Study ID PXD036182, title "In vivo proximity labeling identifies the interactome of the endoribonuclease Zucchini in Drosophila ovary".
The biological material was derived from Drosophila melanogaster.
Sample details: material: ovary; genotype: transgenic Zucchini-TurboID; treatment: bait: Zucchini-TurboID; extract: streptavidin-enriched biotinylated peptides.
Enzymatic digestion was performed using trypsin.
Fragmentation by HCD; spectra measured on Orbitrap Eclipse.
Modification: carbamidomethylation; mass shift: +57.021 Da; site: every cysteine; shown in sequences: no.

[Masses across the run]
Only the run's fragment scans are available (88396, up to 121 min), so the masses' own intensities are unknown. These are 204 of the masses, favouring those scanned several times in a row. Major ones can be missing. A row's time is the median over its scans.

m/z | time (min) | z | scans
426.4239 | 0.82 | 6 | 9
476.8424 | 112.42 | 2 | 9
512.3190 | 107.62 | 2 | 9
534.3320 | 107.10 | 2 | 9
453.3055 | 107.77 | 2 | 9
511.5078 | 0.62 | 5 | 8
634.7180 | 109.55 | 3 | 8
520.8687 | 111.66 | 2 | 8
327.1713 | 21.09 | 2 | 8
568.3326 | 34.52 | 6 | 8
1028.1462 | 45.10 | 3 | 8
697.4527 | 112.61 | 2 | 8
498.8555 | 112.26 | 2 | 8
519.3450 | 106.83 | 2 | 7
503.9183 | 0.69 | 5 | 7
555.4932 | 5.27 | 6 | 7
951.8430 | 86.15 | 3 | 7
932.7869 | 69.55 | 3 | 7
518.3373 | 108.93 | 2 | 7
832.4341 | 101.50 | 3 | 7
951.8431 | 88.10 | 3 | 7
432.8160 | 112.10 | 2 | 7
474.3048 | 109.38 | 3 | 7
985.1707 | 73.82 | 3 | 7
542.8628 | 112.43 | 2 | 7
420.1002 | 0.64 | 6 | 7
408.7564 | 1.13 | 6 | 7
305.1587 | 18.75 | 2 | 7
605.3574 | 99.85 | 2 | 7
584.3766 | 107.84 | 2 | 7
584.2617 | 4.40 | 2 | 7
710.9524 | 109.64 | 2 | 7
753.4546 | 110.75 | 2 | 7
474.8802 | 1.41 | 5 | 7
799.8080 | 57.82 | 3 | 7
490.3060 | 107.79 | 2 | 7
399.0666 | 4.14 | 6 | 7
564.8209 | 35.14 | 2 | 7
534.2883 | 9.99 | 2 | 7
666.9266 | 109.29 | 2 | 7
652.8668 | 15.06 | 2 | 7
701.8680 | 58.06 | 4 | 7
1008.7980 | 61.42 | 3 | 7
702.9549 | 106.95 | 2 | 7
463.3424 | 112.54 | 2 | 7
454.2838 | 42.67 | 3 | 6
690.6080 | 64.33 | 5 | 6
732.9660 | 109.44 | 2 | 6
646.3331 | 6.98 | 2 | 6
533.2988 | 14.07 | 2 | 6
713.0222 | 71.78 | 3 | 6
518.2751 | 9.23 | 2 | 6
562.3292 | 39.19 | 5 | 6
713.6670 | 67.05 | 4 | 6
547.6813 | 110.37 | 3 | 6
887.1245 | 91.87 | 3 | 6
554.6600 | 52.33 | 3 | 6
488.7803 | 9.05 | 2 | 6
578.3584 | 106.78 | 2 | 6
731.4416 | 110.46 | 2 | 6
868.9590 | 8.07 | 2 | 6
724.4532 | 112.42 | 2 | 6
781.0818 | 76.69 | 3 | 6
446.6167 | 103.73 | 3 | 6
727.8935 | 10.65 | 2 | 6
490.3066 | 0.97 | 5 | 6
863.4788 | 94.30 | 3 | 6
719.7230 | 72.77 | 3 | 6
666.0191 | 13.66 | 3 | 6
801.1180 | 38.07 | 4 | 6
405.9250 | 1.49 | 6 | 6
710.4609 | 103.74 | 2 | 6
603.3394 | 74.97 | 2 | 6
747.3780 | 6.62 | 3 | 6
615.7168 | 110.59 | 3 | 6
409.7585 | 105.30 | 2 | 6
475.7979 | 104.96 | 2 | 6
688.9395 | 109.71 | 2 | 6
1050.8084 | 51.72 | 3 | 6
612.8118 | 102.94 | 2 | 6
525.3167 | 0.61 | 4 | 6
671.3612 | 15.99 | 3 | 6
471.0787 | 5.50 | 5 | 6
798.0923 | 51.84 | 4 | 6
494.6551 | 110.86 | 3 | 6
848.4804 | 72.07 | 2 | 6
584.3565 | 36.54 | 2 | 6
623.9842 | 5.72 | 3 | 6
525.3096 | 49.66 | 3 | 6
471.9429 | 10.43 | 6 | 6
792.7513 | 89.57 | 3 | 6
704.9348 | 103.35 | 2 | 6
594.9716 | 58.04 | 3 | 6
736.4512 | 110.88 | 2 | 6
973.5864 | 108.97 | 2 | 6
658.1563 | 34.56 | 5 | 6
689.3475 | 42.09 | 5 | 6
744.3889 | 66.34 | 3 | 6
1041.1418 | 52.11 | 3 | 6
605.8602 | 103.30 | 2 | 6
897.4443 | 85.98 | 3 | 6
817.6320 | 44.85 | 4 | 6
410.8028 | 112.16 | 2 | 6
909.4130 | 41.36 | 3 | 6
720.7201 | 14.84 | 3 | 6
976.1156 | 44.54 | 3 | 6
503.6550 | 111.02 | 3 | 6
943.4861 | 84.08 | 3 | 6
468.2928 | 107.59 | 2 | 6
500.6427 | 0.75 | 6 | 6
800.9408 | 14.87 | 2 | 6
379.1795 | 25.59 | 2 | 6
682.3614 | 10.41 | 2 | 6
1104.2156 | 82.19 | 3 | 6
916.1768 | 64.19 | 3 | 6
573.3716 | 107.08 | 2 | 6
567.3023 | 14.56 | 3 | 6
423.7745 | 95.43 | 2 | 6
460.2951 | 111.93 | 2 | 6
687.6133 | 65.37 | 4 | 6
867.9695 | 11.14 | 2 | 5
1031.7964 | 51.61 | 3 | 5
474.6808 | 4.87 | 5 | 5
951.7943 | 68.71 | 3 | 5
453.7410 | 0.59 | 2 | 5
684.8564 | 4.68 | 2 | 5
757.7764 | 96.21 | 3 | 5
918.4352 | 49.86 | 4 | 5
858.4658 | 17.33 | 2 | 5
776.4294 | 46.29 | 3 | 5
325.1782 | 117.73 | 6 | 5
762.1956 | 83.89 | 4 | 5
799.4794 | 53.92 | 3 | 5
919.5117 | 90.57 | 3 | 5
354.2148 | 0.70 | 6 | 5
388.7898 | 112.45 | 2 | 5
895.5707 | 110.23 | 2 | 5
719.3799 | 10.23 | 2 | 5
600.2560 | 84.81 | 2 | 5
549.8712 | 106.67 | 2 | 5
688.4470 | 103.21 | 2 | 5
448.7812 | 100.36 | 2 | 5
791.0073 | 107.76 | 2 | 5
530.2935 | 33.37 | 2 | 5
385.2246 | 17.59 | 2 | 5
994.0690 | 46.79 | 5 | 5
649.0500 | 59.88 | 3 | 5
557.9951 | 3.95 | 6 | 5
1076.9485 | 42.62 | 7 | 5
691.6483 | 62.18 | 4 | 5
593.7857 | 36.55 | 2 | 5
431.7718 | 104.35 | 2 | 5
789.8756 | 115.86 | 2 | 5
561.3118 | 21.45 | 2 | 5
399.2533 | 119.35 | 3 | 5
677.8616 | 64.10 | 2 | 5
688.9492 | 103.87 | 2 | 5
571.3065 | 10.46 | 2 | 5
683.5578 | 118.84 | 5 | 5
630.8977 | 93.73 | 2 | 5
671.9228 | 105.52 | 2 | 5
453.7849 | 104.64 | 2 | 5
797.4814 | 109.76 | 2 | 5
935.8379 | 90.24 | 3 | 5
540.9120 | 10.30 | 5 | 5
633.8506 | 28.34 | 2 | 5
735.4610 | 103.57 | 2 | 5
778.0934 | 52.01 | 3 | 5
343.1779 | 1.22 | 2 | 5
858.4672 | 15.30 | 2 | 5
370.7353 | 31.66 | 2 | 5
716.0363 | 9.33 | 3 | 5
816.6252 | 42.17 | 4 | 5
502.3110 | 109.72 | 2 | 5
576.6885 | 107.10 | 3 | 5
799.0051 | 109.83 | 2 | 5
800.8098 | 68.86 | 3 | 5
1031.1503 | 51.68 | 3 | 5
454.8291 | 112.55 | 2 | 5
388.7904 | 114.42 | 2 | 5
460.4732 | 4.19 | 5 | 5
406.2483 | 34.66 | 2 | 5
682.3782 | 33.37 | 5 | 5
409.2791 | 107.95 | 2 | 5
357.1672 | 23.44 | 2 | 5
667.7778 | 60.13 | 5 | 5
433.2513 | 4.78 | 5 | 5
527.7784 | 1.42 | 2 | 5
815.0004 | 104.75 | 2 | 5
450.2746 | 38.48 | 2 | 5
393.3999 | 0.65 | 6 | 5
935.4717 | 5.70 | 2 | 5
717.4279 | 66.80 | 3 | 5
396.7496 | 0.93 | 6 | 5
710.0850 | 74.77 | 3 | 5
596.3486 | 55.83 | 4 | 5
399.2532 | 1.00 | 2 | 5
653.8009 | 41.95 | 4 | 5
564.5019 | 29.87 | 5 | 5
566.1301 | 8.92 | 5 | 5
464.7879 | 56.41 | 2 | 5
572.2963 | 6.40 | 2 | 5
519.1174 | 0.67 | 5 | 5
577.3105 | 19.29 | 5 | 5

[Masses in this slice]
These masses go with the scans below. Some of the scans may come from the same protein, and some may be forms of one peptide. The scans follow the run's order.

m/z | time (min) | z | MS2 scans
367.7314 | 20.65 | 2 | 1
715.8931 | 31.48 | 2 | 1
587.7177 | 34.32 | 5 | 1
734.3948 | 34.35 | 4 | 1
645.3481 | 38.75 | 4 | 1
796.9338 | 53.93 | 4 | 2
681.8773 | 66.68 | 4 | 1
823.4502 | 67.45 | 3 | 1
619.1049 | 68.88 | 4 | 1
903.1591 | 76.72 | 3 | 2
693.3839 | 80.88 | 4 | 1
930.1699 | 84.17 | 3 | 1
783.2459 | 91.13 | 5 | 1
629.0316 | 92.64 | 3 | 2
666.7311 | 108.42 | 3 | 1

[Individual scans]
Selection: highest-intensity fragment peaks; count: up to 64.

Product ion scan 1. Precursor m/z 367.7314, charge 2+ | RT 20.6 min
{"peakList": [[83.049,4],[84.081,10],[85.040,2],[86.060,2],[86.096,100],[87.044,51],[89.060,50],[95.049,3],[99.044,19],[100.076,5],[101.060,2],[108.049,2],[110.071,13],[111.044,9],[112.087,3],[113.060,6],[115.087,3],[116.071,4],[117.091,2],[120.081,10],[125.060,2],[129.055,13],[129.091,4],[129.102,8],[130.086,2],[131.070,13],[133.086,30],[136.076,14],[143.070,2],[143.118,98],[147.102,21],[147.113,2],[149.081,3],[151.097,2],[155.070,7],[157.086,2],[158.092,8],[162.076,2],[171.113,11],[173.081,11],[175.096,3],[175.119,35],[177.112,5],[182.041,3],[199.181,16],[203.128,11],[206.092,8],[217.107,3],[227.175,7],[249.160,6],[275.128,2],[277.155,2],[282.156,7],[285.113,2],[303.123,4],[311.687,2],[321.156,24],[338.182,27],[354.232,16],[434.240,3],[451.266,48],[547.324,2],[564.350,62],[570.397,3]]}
Peptide: no peptide assigned

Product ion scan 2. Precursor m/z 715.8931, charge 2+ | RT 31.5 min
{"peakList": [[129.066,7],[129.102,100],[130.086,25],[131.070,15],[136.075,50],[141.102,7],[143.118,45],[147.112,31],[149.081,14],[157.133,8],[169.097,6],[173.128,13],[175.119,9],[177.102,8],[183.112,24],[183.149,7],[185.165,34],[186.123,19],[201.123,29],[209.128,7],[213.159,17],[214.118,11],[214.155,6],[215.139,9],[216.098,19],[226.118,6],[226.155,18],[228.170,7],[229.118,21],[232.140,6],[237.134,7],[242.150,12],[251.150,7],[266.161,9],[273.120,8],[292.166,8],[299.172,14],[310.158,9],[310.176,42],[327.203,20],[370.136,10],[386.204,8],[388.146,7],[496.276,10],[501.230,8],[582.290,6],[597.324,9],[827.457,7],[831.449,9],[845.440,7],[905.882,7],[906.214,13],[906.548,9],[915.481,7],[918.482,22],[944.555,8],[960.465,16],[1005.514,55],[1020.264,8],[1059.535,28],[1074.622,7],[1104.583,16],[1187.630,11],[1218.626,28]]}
Peptide: IVNVSSCVNLIGR
How sure: 99%
Interpreted peaks:
y1: 175.119
y2: 232.140
y7: 831.449
y8: 918.482
y9: 1005.514
y10: 1104.583
y11: 1218.626
b2: 213.159
b3: 327.203
b3-NH3: 310.176
b5-NH3: 496.276
a2: 185.165
Apparently also in the isolation window: LDGSQLVKVHLDKNQQTTIEHKVDTFTSVYK (5+, m/z 715.18): y1 147.112, b2 229.118, b5 501.230, y5 597.324, y7 845.440, y8 960.465, y9 1059.535, y10 1187.630

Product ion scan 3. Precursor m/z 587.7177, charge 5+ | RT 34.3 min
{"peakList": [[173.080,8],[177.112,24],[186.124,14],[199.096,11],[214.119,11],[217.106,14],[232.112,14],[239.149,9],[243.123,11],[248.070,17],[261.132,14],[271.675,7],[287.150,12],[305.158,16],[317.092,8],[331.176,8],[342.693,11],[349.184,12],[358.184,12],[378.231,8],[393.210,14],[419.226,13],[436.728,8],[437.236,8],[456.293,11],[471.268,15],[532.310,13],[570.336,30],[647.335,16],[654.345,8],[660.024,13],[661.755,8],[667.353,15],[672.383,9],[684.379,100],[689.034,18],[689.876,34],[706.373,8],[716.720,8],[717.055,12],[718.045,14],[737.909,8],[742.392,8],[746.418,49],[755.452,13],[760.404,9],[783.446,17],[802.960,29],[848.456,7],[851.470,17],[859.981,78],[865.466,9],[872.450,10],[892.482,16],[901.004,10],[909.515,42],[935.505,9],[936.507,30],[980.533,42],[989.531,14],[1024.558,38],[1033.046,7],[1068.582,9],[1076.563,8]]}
Peptide: NSRIVNVSSCVNLIGRINYKDINGTK
How sure: 99%
Interpreted peaks:
y4: 419.226
y5: 532.310
y6: 647.335
y12^2: 689.876
y13^2: 746.418
y14^2: 802.960
y15^2: 859.981
y16^2: 909.515
y17^2: 989.531
y17^3: 660.024
y18^2: 1033.046
y18^3: 689.034
y19^2: 1076.563
y19^3: 718.045
b3: 358.184
b4: 471.268
b5: 570.336
b6: 684.379
b6^2: 342.693
b7: 783.446
y13-NH3^2: 737.909
y15-NH3^2: 851.470
y16-NH3^2: 901.004
y17-H2O^2: 980.533
b6-NH3: 667.353
a7: 755.452
int. VN-CO: 186.124
int. VN: 214.119
int. SC: 248.070
int. SRIV: 456.293

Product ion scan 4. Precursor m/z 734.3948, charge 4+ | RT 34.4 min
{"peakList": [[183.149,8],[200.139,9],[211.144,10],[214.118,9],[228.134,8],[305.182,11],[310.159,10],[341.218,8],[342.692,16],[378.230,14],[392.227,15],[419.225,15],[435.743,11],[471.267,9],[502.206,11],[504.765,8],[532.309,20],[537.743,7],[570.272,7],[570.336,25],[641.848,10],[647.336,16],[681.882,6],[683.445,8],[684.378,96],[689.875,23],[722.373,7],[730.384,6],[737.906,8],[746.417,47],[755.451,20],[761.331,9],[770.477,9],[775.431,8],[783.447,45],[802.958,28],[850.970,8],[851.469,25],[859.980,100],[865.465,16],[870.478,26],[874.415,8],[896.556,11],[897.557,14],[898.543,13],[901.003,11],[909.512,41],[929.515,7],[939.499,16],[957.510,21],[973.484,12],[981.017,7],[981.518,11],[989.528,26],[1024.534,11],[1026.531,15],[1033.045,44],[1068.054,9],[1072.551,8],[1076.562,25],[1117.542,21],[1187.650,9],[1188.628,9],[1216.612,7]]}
The same neutral mass as scan 3, at another charge and at about the same time. Shared peaks include scan 3's y12^2, y13^2, y14^2, y15^2, y16^2, y17^2, y18^2 and y19^2.
Peptide: NSRIVNVSSCVNLIGRINYKDINGTK
How sure: 99%
Interpreted peaks:
y3: 305.182
y4: 419.225
y5: 532.309
y6: 647.336
y7: 775.431
y12^2: 689.875
y13^2: 746.417
y14^2: 802.958
y15^2: 859.980
y16^2: 909.512
y17^2: 989.528
y18^2: 1033.045
y19^2: 1076.562
b4: 471.267
b5: 570.336
b6: 684.378
b6^2: 342.692
b7: 783.447
b7^2: 392.227
b8: 870.478
b8^2: 435.743
b9: 957.510
b10: 1117.542
b11: 1216.612
b13^2: 722.373
y13-NH3^2: 737.906
y15-H2O^2: 850.970
y15-NH3^2: 851.469
y16-NH3^2: 901.003
y17-NH3^2: 981.017
y18-NH3^2: 1024.534
y19-NH3^2: 1068.054
b9-H2O: 939.499
a7: 755.451
a9: 929.515
int. NL-CO: 200.139
int. VN: 214.118
int. NL: 228.134
int. NLI: 341.218
y17-NH3^2 M+1: 981.518

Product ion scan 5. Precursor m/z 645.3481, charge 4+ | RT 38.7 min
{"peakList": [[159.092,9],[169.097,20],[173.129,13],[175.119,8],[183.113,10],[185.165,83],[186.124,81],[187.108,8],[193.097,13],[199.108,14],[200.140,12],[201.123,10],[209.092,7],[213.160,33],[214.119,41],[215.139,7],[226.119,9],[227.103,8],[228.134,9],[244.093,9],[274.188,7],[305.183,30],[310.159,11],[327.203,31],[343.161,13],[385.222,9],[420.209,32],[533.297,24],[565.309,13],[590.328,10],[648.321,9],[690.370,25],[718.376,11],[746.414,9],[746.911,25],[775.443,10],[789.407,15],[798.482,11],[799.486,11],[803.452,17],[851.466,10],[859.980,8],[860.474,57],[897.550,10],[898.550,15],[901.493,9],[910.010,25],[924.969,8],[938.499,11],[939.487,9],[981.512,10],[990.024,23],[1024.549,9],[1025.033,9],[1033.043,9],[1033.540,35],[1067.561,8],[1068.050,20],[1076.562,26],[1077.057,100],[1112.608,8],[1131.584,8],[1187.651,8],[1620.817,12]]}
Peptide: IVNVSSCVNLIGRINYKDIN[+0.9840]GTK
How sure: 99%
Interpreted peaks:
y3: 305.183
y4: 420.209
y5: 533.297
y6: 648.321
y8: 939.487
y12^2: 690.370
y13^2: 746.911
y14^2: 803.452
y15^2: 860.474
y16^2: 910.010
y17^2: 990.024
y18^2: 1033.540
y19^2: 1077.057
y19^3: 718.376
y21^3: 789.407
b2: 213.160
b3: 327.203
y15-H2O^2: 851.466
y16-NH3^2: 901.493
y17-NH3^2: 981.512
y18-NH3^2: 1025.033
y19-H2O^2: 1068.050
a2: 185.165
int. VS-H2O: 169.097
int. VN-CO: 186.124
int. VS: 187.108
int. NL-CO: 200.140
int. VN: 214.119
int. NL: 228.134

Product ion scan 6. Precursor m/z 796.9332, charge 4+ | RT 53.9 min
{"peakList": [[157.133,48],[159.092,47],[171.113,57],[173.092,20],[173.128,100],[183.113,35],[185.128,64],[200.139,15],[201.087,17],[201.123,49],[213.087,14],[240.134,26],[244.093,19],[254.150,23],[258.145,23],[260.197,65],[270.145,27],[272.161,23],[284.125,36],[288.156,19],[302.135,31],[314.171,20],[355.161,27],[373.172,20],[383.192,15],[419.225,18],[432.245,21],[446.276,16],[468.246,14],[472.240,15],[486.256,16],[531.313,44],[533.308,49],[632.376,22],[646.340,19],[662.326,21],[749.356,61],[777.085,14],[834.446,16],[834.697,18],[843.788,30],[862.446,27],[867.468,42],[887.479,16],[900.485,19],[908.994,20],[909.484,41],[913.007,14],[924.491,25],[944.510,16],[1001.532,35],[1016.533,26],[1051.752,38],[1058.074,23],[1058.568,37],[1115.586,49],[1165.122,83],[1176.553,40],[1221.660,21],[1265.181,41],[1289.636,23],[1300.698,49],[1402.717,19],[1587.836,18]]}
Peptide: IAETAVASIVDLNATKGKLICEQLDVGDLK
How sure: 99%
Interpreted peaks:
y2: 260.197
y4: 432.245
y5: 531.313
y6: 646.340
y8: 887.479
y9: 1016.533
y10: 1176.553
y11: 1289.636
y12: 1402.717
y14: 1587.836
y16^2: 908.994
y17^2: 944.510
y18^2: 1001.532
y19^2: 1058.074
y20^2: 1115.586
y21^2: 1165.122
y21^3: 777.085
y22^2: 1221.660
y23^2: 1265.181
y23^3: 843.788
y24^2: 1300.698
y24^3: 867.468
y25^3: 900.485
b2: 185.128
b3: 314.171
b5: 486.256
b5-H2O: 468.246
a2: 157.133
int. AV: 171.113
int. TA: 173.092
int. SI-CO: 173.128
int. SI-H2O: 183.113
int. AE: 201.087
int. SI: 201.123
int. VAS-H2O: 240.134
int. TAV-H2O: 254.150
int. VAS: 258.145
int. TAV: 272.161
int. AET-H2O: 284.125
int. AET: 302.135
int. AETA: 373.172
y19^2 M+1: 1058.568

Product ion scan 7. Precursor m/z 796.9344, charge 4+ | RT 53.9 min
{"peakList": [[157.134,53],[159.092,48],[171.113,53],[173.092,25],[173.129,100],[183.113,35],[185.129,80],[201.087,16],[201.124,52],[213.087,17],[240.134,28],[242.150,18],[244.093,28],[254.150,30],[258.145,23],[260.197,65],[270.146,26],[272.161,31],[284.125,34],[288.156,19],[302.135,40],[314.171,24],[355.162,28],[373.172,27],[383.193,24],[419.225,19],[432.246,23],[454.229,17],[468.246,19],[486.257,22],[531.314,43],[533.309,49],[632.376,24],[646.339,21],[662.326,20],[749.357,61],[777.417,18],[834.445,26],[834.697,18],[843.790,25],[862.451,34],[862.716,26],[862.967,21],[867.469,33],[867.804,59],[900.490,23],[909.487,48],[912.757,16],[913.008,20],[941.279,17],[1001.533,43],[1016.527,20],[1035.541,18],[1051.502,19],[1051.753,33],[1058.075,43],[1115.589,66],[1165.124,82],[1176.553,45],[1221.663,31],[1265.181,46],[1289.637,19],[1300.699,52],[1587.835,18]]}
Same precursor as scan 6 and at about the same time. The peaks in common include scan 6's y20^2, y21^2, y22^2, y23^2, y23^3, y24^2, y24^3 and y25^3.
Peptide: IAETAVASIVDLNATKGKLICEQLDVGDLK
How sure: 99%
Interpreted peaks:
y2: 260.197
y4: 432.246
y5: 531.314
y6: 646.339
y9: 1016.527
y10: 1176.553
y11: 1289.637
y14: 1587.835
y18^2: 1001.533
y19^2: 1058.075
y20^2: 1115.589
y21^2: 1165.124
y22^2: 1221.663
y23^2: 1265.181
y23^3: 843.790
y24^2: 1300.699
y24^3: 867.469
y25^3: 900.490
b2: 185.129
b3: 314.171
b5: 486.257
b5-H2O: 468.246
a2: 157.134
int. AV: 171.113
int. TA: 173.092
int. SI-CO: 173.129
int. SI-H2O: 183.113
int. AE: 201.087
int. SI: 201.124
int. VAS-H2O: 240.134
int. QL: 242.150
int. TAV-H2O: 254.150
int. VAS: 258.145
int. TAV: 272.161
int. AET-H2O: 284.125
int. AET: 302.135
int. AETA: 373.172
y24^3 M+1: 867.804

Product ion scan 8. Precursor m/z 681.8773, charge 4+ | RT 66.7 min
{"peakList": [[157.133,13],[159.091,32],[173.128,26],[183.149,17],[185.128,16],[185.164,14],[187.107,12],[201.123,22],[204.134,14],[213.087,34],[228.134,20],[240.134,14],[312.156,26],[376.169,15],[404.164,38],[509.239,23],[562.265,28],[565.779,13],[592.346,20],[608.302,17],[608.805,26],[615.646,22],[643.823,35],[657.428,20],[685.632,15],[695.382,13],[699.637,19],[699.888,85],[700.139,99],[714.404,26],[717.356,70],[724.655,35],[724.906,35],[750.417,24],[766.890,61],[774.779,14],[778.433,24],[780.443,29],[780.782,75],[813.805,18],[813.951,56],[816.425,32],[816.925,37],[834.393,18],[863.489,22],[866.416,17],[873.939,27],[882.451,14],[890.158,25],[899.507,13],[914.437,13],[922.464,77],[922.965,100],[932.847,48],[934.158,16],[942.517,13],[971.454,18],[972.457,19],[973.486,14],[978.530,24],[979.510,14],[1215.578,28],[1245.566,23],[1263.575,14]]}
Peptide: QKLADVWSAVAQGVEVRILVPSCAK
How sure: 90%
Interpreted peaks:
y5: 562.265
y13^2: 714.404
y14^2: 778.433
y15^2: 813.951
y16^2: 863.489
y18^2: 942.517
y2-NH3: 201.123
b2-NH3: 240.134
immonium W: 159.091

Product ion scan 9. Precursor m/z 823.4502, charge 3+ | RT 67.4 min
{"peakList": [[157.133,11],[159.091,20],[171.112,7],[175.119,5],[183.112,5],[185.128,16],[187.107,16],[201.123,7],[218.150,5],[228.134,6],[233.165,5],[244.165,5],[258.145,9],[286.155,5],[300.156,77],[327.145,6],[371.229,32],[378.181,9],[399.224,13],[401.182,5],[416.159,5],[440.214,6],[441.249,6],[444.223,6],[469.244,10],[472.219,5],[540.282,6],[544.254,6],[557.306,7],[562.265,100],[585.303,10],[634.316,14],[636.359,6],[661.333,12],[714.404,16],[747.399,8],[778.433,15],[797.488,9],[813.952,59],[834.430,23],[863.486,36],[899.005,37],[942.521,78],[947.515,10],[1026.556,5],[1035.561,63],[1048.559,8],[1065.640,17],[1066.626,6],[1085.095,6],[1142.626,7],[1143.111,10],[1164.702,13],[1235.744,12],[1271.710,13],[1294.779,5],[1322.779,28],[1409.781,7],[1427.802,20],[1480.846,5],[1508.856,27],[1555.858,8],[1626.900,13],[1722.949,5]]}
Relative to scan 8, this peptide measures about 256.15 Da lighter. Recurring here: scan 8's y5, y13^2, y14^2, y15^2, y16^2 and y18^2.
Peptide: LADVWSAVAQGVEVRILVPSCAK
How sure: 99%
Interpreted peaks:
y2: 218.150
y3: 378.181
y5: 562.265
y6: 661.333
y11: 1271.710
y11^2: 636.359
y13: 1427.802
y13^2: 714.404
y14: 1555.858
y14^2: 778.433
y15: 1626.900
y15^2: 813.952
y16^2: 863.486
y17^2: 899.005
y18^2: 942.521
y19^2: 1035.561
y20^2: 1085.095
b2: 185.128
b3: 300.156
b4: 399.224
b5: 585.303
y2-NH3: 201.123
y5-H2O: 544.254
y13-H2O: 1409.781
a2: 157.133
a4: 371.229
a5: 557.306
int. AV: 171.112
int. SAV: 258.145
int. VW: 286.155
int. DVW: 401.182
int. PSCA: 416.159
int. VWSA: 444.223
int. ADVW: 472.219
immonium W: 159.091

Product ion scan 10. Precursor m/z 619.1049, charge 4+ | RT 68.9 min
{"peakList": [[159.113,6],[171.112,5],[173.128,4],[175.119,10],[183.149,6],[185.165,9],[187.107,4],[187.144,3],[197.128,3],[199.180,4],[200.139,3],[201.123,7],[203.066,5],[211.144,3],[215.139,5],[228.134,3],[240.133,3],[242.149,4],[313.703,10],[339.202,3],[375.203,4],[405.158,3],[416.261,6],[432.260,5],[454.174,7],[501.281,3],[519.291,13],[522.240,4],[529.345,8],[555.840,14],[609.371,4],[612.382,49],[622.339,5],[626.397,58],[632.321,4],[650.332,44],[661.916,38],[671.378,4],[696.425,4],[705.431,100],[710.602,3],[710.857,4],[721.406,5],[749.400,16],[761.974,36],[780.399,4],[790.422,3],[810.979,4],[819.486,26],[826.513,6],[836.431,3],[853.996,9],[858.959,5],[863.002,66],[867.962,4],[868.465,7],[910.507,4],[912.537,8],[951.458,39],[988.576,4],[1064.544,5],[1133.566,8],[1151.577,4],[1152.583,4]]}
Peptide: KVGFSMVSDLSVLQRSLPLQLR
How sure: 99%
Interpreted peaks:
y1: 175.119
y3: 416.261
y4: 529.345
y5: 626.397
y5^2: 313.703
y7: 826.513
y9^2: 555.840
y10^2: 612.382
y11^2: 661.916
y12^2: 705.431
y13^2: 761.974
y14^2: 819.486
y15^2: 863.002
y16^2: 912.537
b4: 432.260
b5: 519.291
b6: 650.332
b7: 749.400
b7^2: 375.203
b8: 836.431
b9: 951.458
b10: 1064.544
b11: 1151.577
b16^2: 867.962
y5-NH3: 609.371
y12-H2O^2: 696.425
y14-NH3^2: 810.979
y15-H2O^2: 853.996
b2-NH3: 211.144
b5-H2O: 501.281
b6-H2O: 632.321
b11-H2O: 1133.566
b16-H2O^2: 858.959
a6: 622.339
a7: 721.406
int. VS-CO: 159.113
int. LS-CO: 173.128
int. VS: 187.107
int. LS: 201.123
int. SD: 203.066
int. LQ: 242.149
int. PLQ: 339.202
b16^2 M+1: 868.465
b11 M+1: 1152.583

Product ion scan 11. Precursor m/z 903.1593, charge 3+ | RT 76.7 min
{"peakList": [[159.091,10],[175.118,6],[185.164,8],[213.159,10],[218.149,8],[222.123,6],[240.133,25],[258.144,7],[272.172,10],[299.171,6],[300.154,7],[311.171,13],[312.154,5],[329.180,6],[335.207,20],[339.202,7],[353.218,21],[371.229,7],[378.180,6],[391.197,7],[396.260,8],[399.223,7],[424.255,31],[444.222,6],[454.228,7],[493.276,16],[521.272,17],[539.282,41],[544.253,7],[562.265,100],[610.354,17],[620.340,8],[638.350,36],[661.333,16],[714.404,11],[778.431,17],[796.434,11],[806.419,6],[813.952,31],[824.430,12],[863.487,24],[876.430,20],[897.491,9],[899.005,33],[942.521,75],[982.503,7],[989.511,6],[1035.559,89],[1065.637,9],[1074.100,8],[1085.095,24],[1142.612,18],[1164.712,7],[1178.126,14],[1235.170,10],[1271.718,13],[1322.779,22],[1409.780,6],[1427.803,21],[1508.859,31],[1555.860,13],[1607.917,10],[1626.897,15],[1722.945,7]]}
Relative to scan 8, the neutral mass is about 17.02 Da lighter. Shared peaks include that scan's y5, y13^2, y14^2, y15^2, y16^2 and y18^2.
Peptide: [-17.0265]-QKLADVWSAVAQGVEVRILVPSCAK
How sure: 99%
Interpreted peaks:
y2: 218.149
y3: 378.180
y5: 562.265
y6: 661.333
y11: 1271.718
y13: 1427.803
y13^2: 714.404
y14: 1555.860
y14^2: 778.431
y15: 1626.897
y15^2: 813.952
y16^2: 863.487
y17^2: 899.005
y18^2: 942.521
y19^2: 1035.559
y20^2: 1085.095
y21^2: 1142.612
y22^2: 1178.126
b2: 240.133
b3: 353.218
b4: 424.255
b5: 539.282
b6: 638.350
b7: 824.430
b9: 982.503
y5-H2O: 544.253
y13-H2O: 1409.780
b2-H2O: 222.123
b3-H2O: 335.207
b5-H2O: 521.272
b6-H2O: 620.340
b7-H2O: 806.419
a4: 396.260
a6: 610.354
a7: 796.434
int. LV-CO: 185.164
int. LV: 213.159
int. SAV: 258.144
int. VAQ: 299.171
int. LAD: 300.154
int. SAVA: 329.180
int. LADV: 399.223
int. VWSA: 444.222
immonium W: 159.091

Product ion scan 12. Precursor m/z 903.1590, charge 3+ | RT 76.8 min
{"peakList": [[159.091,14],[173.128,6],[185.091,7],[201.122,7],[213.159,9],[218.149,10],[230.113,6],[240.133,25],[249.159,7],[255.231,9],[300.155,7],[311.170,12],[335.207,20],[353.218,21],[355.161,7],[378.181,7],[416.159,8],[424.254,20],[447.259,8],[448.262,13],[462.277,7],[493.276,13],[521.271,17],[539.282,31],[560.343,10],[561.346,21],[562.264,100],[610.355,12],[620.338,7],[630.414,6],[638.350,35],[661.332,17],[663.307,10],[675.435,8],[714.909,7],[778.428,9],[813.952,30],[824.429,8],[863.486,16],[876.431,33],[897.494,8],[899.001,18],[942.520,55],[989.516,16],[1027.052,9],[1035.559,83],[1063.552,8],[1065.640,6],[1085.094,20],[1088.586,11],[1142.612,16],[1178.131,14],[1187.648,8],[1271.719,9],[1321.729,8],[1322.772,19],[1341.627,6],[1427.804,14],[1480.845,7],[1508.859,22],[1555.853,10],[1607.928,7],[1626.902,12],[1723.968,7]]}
Same precursor as scan 11 and at about the same time. Recurring here: scan 11's y15^2, y16^2, y17^2, y18^2, y19^2, y20^2, y21^2 and y22^2.
Peptide: [-17.0265]-QKLADVWSAVAQGVEVRILVPSCAK
How sure: 99%
Interpreted peaks:
y2: 218.149
y3: 378.181
y5: 562.264
y6: 661.332
y11: 1271.719
y13: 1427.804
y14: 1555.853
y14^2: 778.428
y15: 1626.902
y15^2: 813.952
y16^2: 863.486
y17^2: 899.001
y18^2: 942.520
y19^2: 1035.559
y20^2: 1085.094
y21^2: 1142.612
y22^2: 1178.131
b2: 240.133
b3: 353.218
b4: 424.254
b5: 539.282
b6: 638.350
b7: 824.429
y2-NH3: 201.122
y19-NH3^2: 1027.052
b3-H2O: 335.207
b5-H2O: 521.271
b6-H2O: 620.338
b10-H2O: 1063.552
a6: 610.355
int. PS: 185.091
int. LV: 213.159
int. LAD: 300.155
int. PSCA: 416.159
immonium W: 159.091

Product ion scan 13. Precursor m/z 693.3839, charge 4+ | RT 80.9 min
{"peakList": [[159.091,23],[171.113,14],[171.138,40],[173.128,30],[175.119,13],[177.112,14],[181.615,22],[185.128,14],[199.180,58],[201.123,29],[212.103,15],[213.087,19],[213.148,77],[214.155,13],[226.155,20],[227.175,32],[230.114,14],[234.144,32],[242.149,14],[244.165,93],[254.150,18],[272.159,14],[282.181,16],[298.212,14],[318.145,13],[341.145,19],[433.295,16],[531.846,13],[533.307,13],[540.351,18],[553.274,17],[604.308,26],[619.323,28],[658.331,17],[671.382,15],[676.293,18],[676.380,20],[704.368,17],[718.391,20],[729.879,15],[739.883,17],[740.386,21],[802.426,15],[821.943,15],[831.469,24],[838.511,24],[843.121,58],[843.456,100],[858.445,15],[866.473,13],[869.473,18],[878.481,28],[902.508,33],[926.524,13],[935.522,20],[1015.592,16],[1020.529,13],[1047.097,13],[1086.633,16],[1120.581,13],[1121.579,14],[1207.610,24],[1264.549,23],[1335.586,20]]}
Peptide: GIGLRIVEKLLACDMTVVMGVRDPK
How sure: 90%
Interpreted peaks:
y2: 244.165
y6: 671.382
y7: 802.426
b2: 171.113
b8: 838.511
b10^2: 540.351
b17^2: 935.522
b23^3: 843.121
y2-H2O: 226.155
b23^3 M+1: 843.456

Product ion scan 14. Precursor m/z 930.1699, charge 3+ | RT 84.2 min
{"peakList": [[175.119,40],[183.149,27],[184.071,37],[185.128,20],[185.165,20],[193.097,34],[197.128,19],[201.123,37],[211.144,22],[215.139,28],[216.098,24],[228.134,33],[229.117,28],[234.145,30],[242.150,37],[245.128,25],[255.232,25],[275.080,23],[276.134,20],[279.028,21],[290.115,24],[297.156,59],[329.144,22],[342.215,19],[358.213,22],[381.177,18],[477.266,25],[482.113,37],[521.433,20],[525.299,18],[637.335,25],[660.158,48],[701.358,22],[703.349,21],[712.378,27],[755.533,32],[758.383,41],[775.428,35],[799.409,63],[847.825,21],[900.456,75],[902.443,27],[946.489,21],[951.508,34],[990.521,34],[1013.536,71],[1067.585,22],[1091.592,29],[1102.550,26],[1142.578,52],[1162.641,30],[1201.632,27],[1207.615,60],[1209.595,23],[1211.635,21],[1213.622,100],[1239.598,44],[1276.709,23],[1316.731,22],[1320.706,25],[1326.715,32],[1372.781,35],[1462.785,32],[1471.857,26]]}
Peptide: VSSSIHLIDPLTAQIAELTSQVYFR
How sure: 90%
Interpreted peaks:
y1: 175.119
y5: 712.378
y6: 799.409
y7: 900.456
y8: 1013.536
y9: 1142.578
y10: 1213.622
y11: 1326.715
b11: 1162.641
b14: 1462.785
b6-H2O^2: 297.156
b13-H2O: 1316.731

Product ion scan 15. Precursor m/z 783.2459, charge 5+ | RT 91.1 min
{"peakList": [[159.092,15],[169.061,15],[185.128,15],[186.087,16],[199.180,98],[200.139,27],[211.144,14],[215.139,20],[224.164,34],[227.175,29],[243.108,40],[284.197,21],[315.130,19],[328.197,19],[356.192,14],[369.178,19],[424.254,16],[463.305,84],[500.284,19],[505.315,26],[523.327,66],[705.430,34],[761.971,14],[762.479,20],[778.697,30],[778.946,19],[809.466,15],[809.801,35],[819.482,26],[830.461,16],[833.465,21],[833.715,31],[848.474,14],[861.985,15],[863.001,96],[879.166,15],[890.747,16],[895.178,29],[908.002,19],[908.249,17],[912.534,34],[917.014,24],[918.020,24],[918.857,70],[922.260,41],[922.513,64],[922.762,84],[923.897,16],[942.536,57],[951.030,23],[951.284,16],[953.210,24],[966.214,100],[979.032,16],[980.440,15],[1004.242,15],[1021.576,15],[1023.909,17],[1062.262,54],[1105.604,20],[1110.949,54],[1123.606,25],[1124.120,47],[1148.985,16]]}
Relative to scan 10, this peptide measures about 1438.80 Da heavier. Recurring here: scan 10's y12^2, y13^2, y14^2, y15^2 and y16^2.
Peptide: LLGANIFNNVNIRKVGFSMVSDLSVLQRSLPLQLR
How sure: 90%
Interpreted peaks:
y12^2: 705.430
y13^2: 761.971
y14^2: 819.482
y15^2: 863.001
y16^2: 912.534
y18^2: 1021.576
y20^2: 1123.606
y27^3: 1023.909
y29^3: 1110.949
b2: 227.175
b3: 284.197
a2: 199.180
int. GAN: 243.108
int. LGAN: 356.192
y13^2 M+1: 762.479

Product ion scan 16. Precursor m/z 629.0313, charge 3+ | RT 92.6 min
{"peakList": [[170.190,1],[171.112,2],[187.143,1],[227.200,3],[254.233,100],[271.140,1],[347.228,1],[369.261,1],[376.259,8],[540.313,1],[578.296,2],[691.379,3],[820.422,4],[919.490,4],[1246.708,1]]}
Peptide: AVVGNVVLTLVEICASLK
How sure: 90%
Interpreted peaks:
y3: 347.228
y5: 578.296
y6: 691.379
y7: 820.422
y8: 919.490
y11: 1246.708
b2: 171.112
b6: 540.313

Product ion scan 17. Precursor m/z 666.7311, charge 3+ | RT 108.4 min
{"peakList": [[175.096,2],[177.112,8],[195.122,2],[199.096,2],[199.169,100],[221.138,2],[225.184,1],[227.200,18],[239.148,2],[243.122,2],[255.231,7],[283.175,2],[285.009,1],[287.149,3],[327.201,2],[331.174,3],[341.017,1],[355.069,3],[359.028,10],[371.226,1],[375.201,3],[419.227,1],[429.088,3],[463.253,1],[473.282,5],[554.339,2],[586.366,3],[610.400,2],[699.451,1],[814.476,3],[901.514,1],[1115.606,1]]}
Peptide: ALPLFLGPYLVDIIGGLAR
How sure: 60%
Interpreted peaks:
y5: 473.282
y6: 586.366
y7: 699.451
y8: 814.476

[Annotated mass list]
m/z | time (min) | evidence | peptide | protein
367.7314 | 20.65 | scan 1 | unknown | -
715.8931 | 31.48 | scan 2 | IVNVSSCVNLIGR | Ppdh
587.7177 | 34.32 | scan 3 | NSRIVNVSSCVNLIGRINYKDINGTK | Ppdh
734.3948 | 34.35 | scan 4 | NSRIVNVSSCVNLIGRINYKDINGTK | Ppdh
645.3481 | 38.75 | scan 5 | IVNVSSCVNLIGRINYKDIN[+0.9840]GTK | Ppdh
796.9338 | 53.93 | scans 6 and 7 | IAETAVASIVDLNATKGKLICEQLDVGDLK | Ppdh
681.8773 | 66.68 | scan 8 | QKLADVWSAVAQGVEVRILVPSCAK | Heatr1
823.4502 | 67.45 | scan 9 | LADVWSAVAQGVEVRILVPSCAK | Heatr1
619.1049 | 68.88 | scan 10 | KVGFSMVSDLSVLQRSLPLQLR | Nbr
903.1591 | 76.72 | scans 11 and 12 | [-17.0265]-QKLADVWSAVAQGVEVRILVPSCAK | Heatr1
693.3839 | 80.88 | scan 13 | GIGLRIVEKLLACDMTVVMGVRDPK | Ppdh
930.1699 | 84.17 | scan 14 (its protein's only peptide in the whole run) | VSSSIHLIDPLTAQIAELTSQVYFR | Nmd3 (rests on one peptide)
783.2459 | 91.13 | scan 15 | LLGANIFNNVNIRKVGFSMVSDLSVLQRSLPLQLR | Nbr
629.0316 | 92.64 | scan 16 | AVVGNVVLTLVEICASLK | Heatr1
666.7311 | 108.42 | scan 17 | ALPLFLGPYLVDIIGGLAR (uncertain) | Heatr1, if the peptide is right

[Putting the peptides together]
- Scans 2, 3, 4, 5, 6, 7 and 13: 5 peptides of Carbonyl reductase, isoform A (Ppdh, Q7K0F7). These scans cover residues 78-132 and 200-225 of its 355 residues.
- Scans 8, 9, 11, 12 and 16: 3 peptides of HEAT repeat-containing protein 1 homolog (Heatr1, Q9VM75). These scans cover residues 1656-1673 and 1761-1785 of its 2096 residues. Scan 17 may belong here too.
- Scans 10 and 15: 2 peptides of Exonuclease mut-7 homolog (Nbr, Q9VIF1). These scans cover residues 477-511 of its 625 residues.